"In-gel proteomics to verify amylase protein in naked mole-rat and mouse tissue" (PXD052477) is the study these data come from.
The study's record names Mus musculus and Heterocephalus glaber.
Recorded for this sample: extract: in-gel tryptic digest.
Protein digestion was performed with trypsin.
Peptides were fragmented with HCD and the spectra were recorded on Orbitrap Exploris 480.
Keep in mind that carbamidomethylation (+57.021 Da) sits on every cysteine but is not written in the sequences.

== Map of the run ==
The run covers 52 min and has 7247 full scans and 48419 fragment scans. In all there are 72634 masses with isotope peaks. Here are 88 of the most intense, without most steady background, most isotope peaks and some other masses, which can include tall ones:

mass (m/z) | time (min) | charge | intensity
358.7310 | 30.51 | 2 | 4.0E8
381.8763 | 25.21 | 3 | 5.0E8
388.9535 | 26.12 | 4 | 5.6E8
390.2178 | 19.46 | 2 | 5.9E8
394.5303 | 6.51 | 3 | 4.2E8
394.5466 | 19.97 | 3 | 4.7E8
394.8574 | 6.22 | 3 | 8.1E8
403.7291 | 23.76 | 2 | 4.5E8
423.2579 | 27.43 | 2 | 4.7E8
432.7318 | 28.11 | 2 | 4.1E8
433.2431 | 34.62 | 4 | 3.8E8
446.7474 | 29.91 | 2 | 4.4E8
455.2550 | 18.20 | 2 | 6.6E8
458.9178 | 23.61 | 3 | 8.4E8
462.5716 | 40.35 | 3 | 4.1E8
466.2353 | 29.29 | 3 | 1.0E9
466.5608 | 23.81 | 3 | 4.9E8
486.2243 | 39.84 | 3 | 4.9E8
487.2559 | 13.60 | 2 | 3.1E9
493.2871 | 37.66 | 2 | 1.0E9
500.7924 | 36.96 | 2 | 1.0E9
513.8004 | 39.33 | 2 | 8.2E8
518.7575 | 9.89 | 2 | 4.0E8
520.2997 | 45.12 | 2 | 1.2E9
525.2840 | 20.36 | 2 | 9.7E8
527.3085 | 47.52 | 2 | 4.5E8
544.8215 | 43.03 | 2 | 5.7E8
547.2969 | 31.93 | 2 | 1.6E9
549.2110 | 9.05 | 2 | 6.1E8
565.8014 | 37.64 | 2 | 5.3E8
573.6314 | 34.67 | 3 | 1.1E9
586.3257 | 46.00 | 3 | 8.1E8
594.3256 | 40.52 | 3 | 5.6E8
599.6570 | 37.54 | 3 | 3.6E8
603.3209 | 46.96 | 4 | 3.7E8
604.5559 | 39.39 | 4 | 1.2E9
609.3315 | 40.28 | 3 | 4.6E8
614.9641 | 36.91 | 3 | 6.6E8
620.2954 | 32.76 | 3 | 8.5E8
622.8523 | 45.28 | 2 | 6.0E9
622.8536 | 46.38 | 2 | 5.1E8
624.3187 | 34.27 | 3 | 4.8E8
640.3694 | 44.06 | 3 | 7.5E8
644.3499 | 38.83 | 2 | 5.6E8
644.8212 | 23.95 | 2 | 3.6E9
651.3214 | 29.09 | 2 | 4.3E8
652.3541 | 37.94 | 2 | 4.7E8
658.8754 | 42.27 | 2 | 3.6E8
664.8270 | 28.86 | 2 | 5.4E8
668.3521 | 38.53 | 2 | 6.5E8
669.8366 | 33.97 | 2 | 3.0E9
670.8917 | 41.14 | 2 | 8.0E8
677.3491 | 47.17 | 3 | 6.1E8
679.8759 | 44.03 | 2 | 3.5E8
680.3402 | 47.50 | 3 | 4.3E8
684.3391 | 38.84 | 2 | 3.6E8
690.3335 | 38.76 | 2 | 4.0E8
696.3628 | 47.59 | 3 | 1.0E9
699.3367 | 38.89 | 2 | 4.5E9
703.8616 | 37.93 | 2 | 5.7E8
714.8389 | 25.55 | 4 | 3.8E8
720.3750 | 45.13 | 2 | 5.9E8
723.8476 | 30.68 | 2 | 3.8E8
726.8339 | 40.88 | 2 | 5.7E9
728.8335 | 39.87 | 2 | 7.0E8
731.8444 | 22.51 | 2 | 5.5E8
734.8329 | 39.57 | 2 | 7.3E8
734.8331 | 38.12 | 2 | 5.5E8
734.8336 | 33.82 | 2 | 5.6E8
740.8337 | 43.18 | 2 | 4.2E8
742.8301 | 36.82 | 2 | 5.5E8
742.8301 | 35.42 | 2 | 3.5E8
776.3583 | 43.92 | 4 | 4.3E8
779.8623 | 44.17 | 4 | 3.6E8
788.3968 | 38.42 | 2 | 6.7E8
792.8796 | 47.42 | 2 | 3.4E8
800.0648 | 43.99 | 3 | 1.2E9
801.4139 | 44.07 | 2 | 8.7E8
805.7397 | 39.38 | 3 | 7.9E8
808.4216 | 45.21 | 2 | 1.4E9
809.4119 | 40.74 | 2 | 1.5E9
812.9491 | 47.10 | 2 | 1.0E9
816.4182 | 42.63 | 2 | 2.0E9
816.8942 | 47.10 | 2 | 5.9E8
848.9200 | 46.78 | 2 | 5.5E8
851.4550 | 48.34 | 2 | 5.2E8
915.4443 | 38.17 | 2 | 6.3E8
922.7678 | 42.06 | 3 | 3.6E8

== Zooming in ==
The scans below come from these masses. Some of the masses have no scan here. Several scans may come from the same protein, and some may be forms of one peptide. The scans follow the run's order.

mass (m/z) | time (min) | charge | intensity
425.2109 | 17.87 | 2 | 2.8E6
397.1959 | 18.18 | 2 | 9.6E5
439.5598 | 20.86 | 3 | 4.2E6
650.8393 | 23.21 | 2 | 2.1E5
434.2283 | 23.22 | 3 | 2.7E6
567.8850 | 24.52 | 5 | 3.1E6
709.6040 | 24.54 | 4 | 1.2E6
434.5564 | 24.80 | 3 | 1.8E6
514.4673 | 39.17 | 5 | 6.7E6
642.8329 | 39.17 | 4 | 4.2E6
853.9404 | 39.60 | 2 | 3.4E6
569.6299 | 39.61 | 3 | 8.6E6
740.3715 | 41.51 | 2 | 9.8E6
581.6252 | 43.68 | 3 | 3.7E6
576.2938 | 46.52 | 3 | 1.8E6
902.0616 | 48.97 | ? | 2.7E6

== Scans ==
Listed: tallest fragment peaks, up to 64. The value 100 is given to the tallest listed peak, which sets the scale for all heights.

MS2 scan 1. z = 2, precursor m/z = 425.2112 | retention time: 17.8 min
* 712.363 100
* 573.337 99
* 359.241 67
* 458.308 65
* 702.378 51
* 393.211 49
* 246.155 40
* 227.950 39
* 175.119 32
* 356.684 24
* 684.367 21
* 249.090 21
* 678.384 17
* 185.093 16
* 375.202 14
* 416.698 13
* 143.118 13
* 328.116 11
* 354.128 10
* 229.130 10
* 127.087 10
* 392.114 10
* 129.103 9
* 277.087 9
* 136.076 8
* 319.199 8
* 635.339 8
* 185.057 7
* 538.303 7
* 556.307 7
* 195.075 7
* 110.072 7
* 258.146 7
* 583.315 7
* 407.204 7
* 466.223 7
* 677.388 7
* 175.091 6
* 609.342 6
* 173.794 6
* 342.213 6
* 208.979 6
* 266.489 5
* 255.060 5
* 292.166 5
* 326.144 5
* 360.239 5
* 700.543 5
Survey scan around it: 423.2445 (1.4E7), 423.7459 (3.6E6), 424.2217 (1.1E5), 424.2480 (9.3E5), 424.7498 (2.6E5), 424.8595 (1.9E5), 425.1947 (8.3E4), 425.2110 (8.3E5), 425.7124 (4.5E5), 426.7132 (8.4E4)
Fragment matches:
175.119	y1+ +R
246.155	y2+ +A
359.241	y3+ +I
458.308	y4+ +V
573.337	y5+ +D
702.378	y6+ +E
277.087	b2+ +M[+15.9949]E
392.114	b3+ +D
229.130	y2-NH3+
342.213	y3-NH3+
556.307	y5-NH3+
684.367	y6-H2O+
328.116	b3-CH4SO+
249.090	a2+
393.211	p-CH4SO++
416.698	p-NH3++
Top hit: M[+15.9949]EDVIAR
Conf.: high
Source protein: Regulator of G-protein signaling 7 (Rgs7, O54829, Mus musculus)

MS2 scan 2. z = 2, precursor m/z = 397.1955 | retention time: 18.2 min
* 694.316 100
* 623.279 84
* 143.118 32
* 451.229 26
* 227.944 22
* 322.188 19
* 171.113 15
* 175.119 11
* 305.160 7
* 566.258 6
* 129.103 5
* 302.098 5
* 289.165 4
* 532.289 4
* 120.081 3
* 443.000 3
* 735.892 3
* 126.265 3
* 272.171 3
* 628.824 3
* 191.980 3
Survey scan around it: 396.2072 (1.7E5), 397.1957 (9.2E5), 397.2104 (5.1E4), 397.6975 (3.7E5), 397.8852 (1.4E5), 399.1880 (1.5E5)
Fragment matches:
175.119	y1+ +R
322.188	y2+ +F
451.229	y3+ +E
566.258	y4+ +D
623.279	y5+ +G
694.316	y6+ +A
171.113	b2+ +VA
305.160	y2-NH3+
143.118	a2+
302.098	internal-GDE
120.081	immonium F
Top hit: VAGDEFR
Conf.: high
Source protein: GDP-fucose protein O-fucosyltransferase 2 (GW7_13904, G5BMG2, Heterocephalus glaber)

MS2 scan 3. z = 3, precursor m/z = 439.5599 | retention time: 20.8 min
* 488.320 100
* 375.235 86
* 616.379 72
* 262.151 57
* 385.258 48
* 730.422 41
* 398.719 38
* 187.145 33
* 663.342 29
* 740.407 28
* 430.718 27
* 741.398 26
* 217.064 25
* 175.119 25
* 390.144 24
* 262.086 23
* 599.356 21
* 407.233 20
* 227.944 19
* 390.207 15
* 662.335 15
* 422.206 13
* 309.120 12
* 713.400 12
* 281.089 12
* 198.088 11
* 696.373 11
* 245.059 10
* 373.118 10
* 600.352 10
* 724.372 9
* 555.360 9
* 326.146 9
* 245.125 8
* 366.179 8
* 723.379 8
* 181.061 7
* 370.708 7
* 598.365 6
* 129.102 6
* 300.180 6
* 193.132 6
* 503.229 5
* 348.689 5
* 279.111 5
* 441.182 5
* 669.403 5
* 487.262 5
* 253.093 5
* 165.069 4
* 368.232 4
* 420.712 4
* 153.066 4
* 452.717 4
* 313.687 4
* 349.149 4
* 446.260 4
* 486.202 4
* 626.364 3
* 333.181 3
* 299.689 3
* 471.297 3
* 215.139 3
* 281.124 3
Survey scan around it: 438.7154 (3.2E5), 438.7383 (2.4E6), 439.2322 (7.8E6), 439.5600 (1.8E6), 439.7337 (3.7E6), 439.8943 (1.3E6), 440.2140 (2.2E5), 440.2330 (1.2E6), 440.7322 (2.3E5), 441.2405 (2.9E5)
Fragment matches:
175.119	y1+ +R
385.258	y3+ +PI
193.132	y3++
555.360	y5+ +GI
669.403	y6+ +N
368.232	y3-NH3+
373.118	b3-H2O+
Top hit: M[+15.9949]QDEKNGIPIR
Conf.: fairly high
Source protein: Regulator of G-protein signaling 7 (Rgs7, O54829, Mus musculus)
Probable second peptide in the scan: M[+15.9949]NQLLSR (2+, m/z 439.23): b2+ 262.086, y2+ 262.151, y3+ 375.235, b3+ 390.144, y4+ 488.320, b4+ 503.229, y5+ 616.379, y6+ 730.422

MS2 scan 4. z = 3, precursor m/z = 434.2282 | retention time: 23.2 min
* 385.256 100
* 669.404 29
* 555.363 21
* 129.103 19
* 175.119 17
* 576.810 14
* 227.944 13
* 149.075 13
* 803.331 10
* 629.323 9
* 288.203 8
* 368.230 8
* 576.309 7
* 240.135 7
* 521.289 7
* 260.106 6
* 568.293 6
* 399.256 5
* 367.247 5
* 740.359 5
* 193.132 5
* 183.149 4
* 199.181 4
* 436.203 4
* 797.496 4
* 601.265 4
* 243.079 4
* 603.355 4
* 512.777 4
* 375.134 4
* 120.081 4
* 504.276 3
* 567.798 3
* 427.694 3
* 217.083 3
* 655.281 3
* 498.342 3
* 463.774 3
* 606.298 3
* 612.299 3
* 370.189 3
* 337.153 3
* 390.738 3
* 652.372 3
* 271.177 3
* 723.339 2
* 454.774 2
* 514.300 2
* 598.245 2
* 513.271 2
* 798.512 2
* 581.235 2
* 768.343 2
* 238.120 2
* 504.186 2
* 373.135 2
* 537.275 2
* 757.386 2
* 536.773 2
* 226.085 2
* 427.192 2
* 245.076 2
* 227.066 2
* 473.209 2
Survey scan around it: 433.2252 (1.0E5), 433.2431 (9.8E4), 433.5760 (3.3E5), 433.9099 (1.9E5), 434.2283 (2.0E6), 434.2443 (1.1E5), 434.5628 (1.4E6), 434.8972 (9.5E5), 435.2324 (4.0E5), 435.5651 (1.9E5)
Relative to scan 3, the neutral mass is about 16.00 Da lighter. Shared peaks include that scan's y1+, y3+, y3++, y5+ and y6+.
Fragment matches:
175.119	y1+ +R
288.203	y2+ +I
385.256	y3+ +P
193.132	y3++
498.342	y4+ +I
555.363	y5+ +G
669.404	y6+ +N
797.496	y7+ +K
399.256	y7++
463.774	y8++ +E
521.289	y9++ +D
260.106	b2+ +MQ
375.134	b3+ +D
803.331	b7+
271.177	y2-NH3+
367.247	y3-H2O+
368.230	y3-NH3+
652.372	y6-NH3+
390.738	y7-NH3++
454.774	y8-H2O++
512.777	y9-NH3++
576.309	y10-H2O++
576.810	y10-NH3++
243.079	b2-NH3+
217.083	internal-DE-CO
227.066	internal-DE-H2O
245.076	internal-DE
373.135	internal-QDE
Top hit: MQDEKNGIPIR
Conf.: high
Source protein: Regulator of G-protein signaling 7 (Rgs7, O54829, Mus musculus)

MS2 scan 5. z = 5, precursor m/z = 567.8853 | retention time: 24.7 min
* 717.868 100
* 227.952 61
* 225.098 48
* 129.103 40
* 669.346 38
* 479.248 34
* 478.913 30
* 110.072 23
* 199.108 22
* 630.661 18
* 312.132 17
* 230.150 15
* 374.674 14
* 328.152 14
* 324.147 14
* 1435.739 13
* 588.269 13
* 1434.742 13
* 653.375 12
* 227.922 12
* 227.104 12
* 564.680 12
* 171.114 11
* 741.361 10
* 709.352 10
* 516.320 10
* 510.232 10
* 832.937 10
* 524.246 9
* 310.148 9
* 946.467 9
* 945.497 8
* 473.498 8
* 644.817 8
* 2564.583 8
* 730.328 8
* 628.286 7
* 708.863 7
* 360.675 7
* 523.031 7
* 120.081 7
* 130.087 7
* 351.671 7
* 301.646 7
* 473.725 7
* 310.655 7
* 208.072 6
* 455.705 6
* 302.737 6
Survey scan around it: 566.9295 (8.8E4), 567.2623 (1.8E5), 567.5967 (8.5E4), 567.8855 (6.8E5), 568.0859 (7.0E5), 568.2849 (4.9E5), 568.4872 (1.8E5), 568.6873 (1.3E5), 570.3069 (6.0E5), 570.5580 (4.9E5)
Fragment matches:
516.320	y4+
653.375	y5+ +H
669.346	y11++
1434.742	y12+ +P
717.868	y12++
478.913	y12+++
945.497	y16++
630.661	y16+++
225.098	b2+ +SH
312.132	b3+ +S
510.232	b5+ +PT
324.147	b6++ +H
374.674	b7++ +T
473.725	b9++ +PT
129.103	y1-H2O+
130.087	y1-NH3+
708.863	y12-H2O++
709.352	y12-NH3++
730.328	b7-H2O+
628.286	b12-H2O++
741.361	b14-NH3++
171.114	internal-PT-CO
199.108	internal-PT
227.104	internal-PE
230.150	internal-TK
328.152	internal-TPE
110.072	immonium H
479.248	y12+++ isotope
1435.739	y12+ isotope
Top hit: SHSPTHTPTPETKPPTEDELHQQIK
Conf.: fairly high
Source protein: Regulator of G-protein signaling 7 (Rgs7, O54829, Mus musculus)

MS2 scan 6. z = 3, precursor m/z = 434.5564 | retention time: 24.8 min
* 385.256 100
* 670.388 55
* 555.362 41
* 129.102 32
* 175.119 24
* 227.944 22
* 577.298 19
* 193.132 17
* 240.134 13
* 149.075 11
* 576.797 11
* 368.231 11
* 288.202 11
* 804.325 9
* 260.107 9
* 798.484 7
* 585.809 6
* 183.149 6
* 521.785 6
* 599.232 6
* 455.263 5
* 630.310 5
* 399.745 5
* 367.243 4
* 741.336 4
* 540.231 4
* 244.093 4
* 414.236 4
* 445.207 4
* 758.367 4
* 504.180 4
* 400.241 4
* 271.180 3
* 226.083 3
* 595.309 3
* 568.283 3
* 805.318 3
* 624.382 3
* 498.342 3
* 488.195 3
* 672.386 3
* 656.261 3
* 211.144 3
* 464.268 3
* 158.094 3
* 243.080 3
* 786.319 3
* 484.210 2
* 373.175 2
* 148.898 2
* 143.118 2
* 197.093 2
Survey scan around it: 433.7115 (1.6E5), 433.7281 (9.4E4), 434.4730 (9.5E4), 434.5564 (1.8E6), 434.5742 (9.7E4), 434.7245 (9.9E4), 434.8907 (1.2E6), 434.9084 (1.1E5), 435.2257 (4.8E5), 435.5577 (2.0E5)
Compared with scan 4, the neutral mass is about 0.98 Da heavier. Shared peaks include scan 4's b2+, y1+, y2+, y3+, y3++, y4+ and y5+. Shifted by that mass, divided by the ion's charge: that scan's b7+ to 804.325, y6+ to 670.388, y7+ to 798.484, y7++ to 399.745, y8++ to 464.268.
Fragment matches:
175.119	y1+ +R
288.202	y2+ +I
385.256	y3+ +P
193.132	y3++
498.342	y4+ +I
555.362	y5+ +G
670.388	y6+ +N[+0.9840]
798.484	y7+ +K
399.745	y7++
464.268	y8++ +E
521.785	y9++ +D
585.809	y10++ +Q
260.107	b2+ +MQ
504.180	b4+ +DE
804.325	b7+ +KN[+0.9840]G
158.094	y1-NH3+
271.180	y2-NH3+
367.243	y3-H2O+
368.231	y3-NH3+
455.263	y8-H2O++
576.797	y10-H2O++
577.298	y10-NH3++
243.080	b2-NH3+
786.319	b7-H2O+
183.149	internal-IP-CO
211.144	internal-IP
244.093	internal-QD
373.175	internal-DEK
414.236	internal-KN[+0.9840]GI
Top hit: MQDEKN[+0.9840]GIPIR
Conf.: high
Source protein: Regulator of G-protein signaling 7 (Rgs7, O54829, Mus musculus)

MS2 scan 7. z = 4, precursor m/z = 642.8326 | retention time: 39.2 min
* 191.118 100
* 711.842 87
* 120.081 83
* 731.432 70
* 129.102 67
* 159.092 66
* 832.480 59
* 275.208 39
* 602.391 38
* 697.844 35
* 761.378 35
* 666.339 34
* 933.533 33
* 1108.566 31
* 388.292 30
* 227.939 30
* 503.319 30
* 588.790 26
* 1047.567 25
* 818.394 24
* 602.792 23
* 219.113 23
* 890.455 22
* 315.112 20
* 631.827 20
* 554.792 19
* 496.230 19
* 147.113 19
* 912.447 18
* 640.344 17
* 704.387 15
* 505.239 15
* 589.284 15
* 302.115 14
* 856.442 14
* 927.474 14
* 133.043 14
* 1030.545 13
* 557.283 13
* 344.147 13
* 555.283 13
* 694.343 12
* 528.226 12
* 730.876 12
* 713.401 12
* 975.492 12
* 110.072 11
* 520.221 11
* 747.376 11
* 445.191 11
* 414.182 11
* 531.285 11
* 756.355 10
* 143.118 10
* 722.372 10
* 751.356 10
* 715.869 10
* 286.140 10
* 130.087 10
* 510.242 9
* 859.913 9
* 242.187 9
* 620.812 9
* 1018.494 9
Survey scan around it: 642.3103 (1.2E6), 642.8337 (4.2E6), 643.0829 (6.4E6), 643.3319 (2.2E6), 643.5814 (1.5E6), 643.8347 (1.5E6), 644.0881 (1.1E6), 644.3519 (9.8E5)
Fragment matches:
147.113	y1+ +K
275.208	y2+ +K
388.292	y3+ +I
503.319	y4+ +D
602.391	y5+ +V
731.432	y6+ +E
832.480	y7+ +T
933.533	y8+ +T
1047.567	y9+ +N
730.876	y13++
219.113	b2+ +AF
520.221	b4+ +WD
756.355	b6+ +VH
912.447	b7+ +R
1108.566	b9+ +PV
554.792	b9++
631.827	b11++ +PG
711.842	b12++ +C
761.378	b13++ +V
818.394	b14++ +N
129.102	y1-H2O+
130.087	y1-NH3+
1030.545	y9-NH3+
859.913	b15-H2O++
191.118	a2+
242.187	internal-IK
302.115	internal-WD
315.112	internal-PGC
344.147	internal-EVD
414.182	internal-VPGC
445.191	internal-TEVD
528.226	internal-PGCVN
110.072	immonium H
120.081	immonium F
133.043	immonium C(cam)
159.092	immonium W
Top hit: AFWDVHRPVPGCVNTTEVDIKK
Conf.: high
Source protein: Regulator of G-protein signaling 7 (Rgs7, O54829, Mus musculus)

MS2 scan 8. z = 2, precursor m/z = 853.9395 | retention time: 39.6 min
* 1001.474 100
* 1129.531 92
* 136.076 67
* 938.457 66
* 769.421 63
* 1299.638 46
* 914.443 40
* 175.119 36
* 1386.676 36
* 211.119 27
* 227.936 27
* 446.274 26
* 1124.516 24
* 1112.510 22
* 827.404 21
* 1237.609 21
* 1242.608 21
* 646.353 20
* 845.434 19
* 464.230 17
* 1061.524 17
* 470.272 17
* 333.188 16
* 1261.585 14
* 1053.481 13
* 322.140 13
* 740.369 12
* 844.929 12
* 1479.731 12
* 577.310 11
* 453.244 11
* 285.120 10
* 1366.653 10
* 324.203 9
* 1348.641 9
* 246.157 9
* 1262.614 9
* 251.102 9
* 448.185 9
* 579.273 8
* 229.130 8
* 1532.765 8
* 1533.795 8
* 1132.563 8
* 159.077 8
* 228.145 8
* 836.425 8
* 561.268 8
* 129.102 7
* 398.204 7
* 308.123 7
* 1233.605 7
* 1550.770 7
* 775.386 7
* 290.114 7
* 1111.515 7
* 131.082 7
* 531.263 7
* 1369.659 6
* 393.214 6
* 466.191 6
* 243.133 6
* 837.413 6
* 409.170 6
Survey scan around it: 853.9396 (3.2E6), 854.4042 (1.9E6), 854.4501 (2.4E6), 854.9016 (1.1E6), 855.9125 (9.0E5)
Fragment matches:
175.119	y1+ +R
246.157	y2+ +A
446.274	y4+ +SL
646.353	y6+ +AE
775.386	y7+ +E
938.457	y8+ +Y
1053.481	y9+ +D
1124.516	y10+ +A
1237.609	y11+ +L
1366.653	y12+ +E
1479.731	y13+ +L
740.369	y13++
228.145	b2+ +AR
470.272	b4+ +LE
769.421	b7+ +LAD
1061.524	b9+ +YE
531.263	b9++
1132.563	b10+ +A
1348.641	b12+ +ES
1532.765	b14+ +LA
229.130	y2-NH3+
211.119	b2-NH3+
324.203	b3-NH3+
453.244	b4-NH3+
844.929	p-H2O++
845.434	p-NH3++
243.133	internal-LE
136.076	immonium Y
Top hit: ARLELADYEAESLAR
Conf.: high
Source protein: Regulator of G-protein signaling 7 (Rgs7, O54829, Mus musculus)
Probable second peptide in the scan: SAYSGLQSSSYLMSAR (2+, m/z 854.40): b2+ 159.077, b3+ 322.140, y3+ 333.188, b4+ 409.170, y4+ 464.230, b5+ 466.191, y5+ 577.310, b6+ 579.273, y7+ 827.404, y8+ 914.443, y9+ 1001.474, y10+ 1129.531, y11+ 1242.608, y12+ 1299.638, y13+ 1386.676

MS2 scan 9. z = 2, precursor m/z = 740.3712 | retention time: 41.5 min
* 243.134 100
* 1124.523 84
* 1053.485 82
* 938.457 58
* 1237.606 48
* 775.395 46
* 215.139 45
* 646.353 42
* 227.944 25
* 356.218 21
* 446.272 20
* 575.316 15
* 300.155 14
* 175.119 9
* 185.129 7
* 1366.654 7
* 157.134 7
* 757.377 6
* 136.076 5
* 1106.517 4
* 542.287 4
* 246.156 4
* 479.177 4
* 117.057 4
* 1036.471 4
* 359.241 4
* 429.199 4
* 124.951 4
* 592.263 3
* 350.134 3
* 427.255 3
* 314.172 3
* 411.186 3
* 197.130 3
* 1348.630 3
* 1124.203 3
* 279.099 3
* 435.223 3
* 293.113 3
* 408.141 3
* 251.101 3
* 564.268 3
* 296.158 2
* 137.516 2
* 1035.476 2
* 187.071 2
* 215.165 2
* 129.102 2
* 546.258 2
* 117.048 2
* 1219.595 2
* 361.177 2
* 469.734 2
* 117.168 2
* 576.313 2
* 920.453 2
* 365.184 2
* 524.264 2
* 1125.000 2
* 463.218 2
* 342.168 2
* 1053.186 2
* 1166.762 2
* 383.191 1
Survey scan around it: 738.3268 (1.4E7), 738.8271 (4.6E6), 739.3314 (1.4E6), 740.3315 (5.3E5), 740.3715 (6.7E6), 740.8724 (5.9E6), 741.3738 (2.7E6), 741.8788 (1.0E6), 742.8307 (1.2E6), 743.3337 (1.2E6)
Relative to scan 8, the neutral mass is about 227.14 Da lighter. Shared peaks include scan 8's y4+, y6+, y7+, y8+, y9+, y10+, y11+ and y12+. Moved by the same mass: that scan's b4+ to 243.134 (b2+ here), b7+ to 542.287 (b5+ here).
Fragment matches:
175.119	y1+ +R
246.156	y2+ +A
359.241	y3+ +L
446.272	y4+ +S
575.316	y5+ +E
646.353	y6+ +A
775.395	y7+ +E
938.457	y8+ +Y
469.734	y8++
1053.485	y9+ +D
1124.523	y10+ +A
1237.606	y11+ +L
1366.654	y12+ +E
243.134	b2+ +LE
356.218	b3+ +L
427.255	b4+ +A
542.287	b5+ +D
757.377	y7-H2O+
920.453	y8-H2O+
1035.476	y9-H2O+
1106.517	y10-H2O+
1219.595	y11-H2O+
1348.630	y12-H2O+
215.139	a2+
157.134	internal-LA-CO
185.129	internal-LA
187.071	internal-AD
251.101	internal-DY-CO
279.099	internal-DY
293.113	internal-YE
300.155	internal-LAD
314.172	internal-ELA
350.134	internal-ADY
408.141	internal-DYE
429.199	internal-ELAD
463.218	internal-LADY
479.177	internal-ADYE
136.076	immonium Y
Top hit: LELADYEAESLAR
Conf.: high
Source protein: Regulator of G-protein signaling 7 (Rgs7, O54829, Mus musculus)

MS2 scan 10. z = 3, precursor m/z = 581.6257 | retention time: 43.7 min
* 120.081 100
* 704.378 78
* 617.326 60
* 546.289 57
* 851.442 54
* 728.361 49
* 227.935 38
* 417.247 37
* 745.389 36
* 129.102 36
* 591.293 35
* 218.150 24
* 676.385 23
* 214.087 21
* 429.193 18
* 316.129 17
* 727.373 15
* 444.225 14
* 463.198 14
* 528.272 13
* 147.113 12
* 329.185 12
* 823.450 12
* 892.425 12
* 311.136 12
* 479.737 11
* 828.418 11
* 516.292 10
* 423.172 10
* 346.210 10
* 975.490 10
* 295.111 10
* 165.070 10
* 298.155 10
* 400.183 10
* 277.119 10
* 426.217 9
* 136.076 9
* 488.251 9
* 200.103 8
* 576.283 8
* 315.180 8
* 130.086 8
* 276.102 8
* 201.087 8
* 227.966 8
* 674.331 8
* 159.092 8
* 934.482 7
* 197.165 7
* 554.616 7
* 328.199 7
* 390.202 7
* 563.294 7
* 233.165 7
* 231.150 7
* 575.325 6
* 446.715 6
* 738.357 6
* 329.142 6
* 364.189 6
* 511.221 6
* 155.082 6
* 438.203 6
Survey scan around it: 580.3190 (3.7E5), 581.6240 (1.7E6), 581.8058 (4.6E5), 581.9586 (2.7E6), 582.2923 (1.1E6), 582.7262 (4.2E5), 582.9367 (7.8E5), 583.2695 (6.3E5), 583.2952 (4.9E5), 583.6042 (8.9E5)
Fragment matches:
147.113	y1+ +K
218.150	y2+ +A
346.210	y3+ +Q
417.247	y4+ +A
546.289	y5+ +E
617.326	y6+ +A
745.389	y7+ +Q
892.425	y8+ +M[+15.9949]
446.715	y8++
315.180	b2+ +KW
444.225	b3+ +E
591.293	b4+ +F
704.378	b5+ +I
851.442	b6+ +F
129.102	y1-H2O+
130.086	y1-NH3+
328.199	y3-H2O+
329.185	y3-NH3+
727.373	y7-H2O+
728.361	y7-NH3+
364.189	y7-H2O++
828.418	y8-CH4SO+
438.203	y8-NH3++
975.490	y9-CH4SO+
298.155	b2-NH3+
426.217	b3-H2O+
934.482	b7-CH4SO+
676.385	a5+
823.450	a6+
200.103	internal-QA
201.087	internal-AE
276.102	internal-M[+15.9949]Q
277.119	internal-EF
295.111	internal-FM[+15.9949]
316.129	internal-WE
390.202	internal-EFI
400.183	internal-QAEA
423.172	internal-FM[+15.9949]Q
463.198	internal-WEF
576.283	internal-WEFI
120.081	immonium F
159.092	immonium W
Top hit: KWEFIFM[+15.9949]QAEAQAK
Conf.: high
Source protein: Regulator of G-protein signaling 7 (Rgs7, O54829, Mus musculus)

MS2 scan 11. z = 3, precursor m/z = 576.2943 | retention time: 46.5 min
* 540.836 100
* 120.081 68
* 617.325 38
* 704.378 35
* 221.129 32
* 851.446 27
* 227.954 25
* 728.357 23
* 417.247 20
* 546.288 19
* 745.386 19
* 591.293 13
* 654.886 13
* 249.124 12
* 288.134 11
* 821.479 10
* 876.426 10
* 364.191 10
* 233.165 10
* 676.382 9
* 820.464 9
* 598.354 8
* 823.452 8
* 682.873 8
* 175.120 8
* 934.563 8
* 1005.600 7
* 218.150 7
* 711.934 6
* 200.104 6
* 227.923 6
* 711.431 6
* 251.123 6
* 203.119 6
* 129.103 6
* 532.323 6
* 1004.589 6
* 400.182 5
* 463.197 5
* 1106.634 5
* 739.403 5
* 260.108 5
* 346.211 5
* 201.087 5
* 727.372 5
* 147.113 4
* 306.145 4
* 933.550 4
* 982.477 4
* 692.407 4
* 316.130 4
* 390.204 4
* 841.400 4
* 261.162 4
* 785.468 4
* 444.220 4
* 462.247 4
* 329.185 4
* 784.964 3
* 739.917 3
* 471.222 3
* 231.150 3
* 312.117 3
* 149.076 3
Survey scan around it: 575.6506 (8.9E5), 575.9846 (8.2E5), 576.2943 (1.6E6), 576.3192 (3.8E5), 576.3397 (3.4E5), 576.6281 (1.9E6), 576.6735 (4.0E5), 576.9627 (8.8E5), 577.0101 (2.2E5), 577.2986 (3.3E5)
Compared with scan 10, the neutral mass is about 15.99 Da lighter. Recurring here: scan 10's b6+, y1+, y2+, y3+, y4+, y5+, y6+ and y7+. Shifted by that mass: that scan's y8+ to 876.426.
Fragment matches:
147.113	y1+ +K
218.150	y2+ +A
346.211	y3+ +Q
417.247	y4+ +A
546.288	y5+ +E
617.325	y6+ +A
745.386	y7+ +Q
876.426	y8+ +M
444.220	b3+ +KWE
591.293	b4+ +F
704.378	b5+ +I
851.446	b6+ +F
982.477	b7+ +M
129.103	y1-H2O+
329.185	y3-NH3+
727.372	y7-H2O+
728.357	y7-NH3+
364.191	y7-H2O++
676.382	a5+
823.452	a6+
200.104	internal-QA
201.087	internal-AE
233.165	internal-FI-CO
260.108	internal-MQ
261.162	internal-FI
288.134	internal-WE-CO
316.130	internal-WE
390.204	internal-EFI
400.182	internal-QAEA
463.197	internal-WEF
120.081	immonium F
Top hit: KWEFIFMQAEAQAK
Conf.: high
Source protein: Regulator of G-protein signaling 7 (Rgs7, O54829, Mus musculus)

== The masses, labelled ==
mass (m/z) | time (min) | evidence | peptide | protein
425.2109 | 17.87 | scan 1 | M[+15.9949]EDVIAR | Rgs7
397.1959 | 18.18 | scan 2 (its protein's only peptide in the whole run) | VAGDEFR | GDP-fucose protein O-fucosyltransferase 2 (G5BMG2) (rests on one peptide)
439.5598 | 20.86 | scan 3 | M[+15.9949]QDEKNGIPIR | Rgs7
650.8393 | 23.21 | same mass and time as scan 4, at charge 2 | MQDEKNGIPIR | Rgs7
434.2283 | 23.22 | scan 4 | MQDEKNGIPIR | Rgs7
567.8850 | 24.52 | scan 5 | SHSPTHTPTPETKPPTEDELHQQIK | Rgs7
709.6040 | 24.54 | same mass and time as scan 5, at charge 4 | SHSPTHTPTPETKPPTEDELHQQIK | Rgs7
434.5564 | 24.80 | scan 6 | MQDEKN[+0.9840]GIPIR | Rgs7
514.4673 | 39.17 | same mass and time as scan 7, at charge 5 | AFWDVHRPVPGCVNTTEVDIKK | Rgs7
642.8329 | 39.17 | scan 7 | AFWDVHRPVPGCVNTTEVDIKK | Rgs7
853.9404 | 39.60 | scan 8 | ARLELADYEAESLAR | Rgs7
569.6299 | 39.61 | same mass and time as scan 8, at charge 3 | ARLELADYEAESLAR | Rgs7
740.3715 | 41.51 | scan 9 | LELADYEAESLAR | Rgs7
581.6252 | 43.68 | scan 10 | KWEFIFM[+15.9949]QAEAQAK | Rgs7
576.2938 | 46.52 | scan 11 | KWEFIFMQAEAQAK | Rgs7
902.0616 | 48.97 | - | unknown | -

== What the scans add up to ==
- Scans 1, 3, 4, 5, 6, 7, 8, 9, 10 and 11: 7 peptides of Regulator of G-protein signaling 7 (Rgs7, O54829, Mus musculus). These scans cover residues 27-44, 141-155, 163-176, 195-216 and 239-263 of its 469 residues.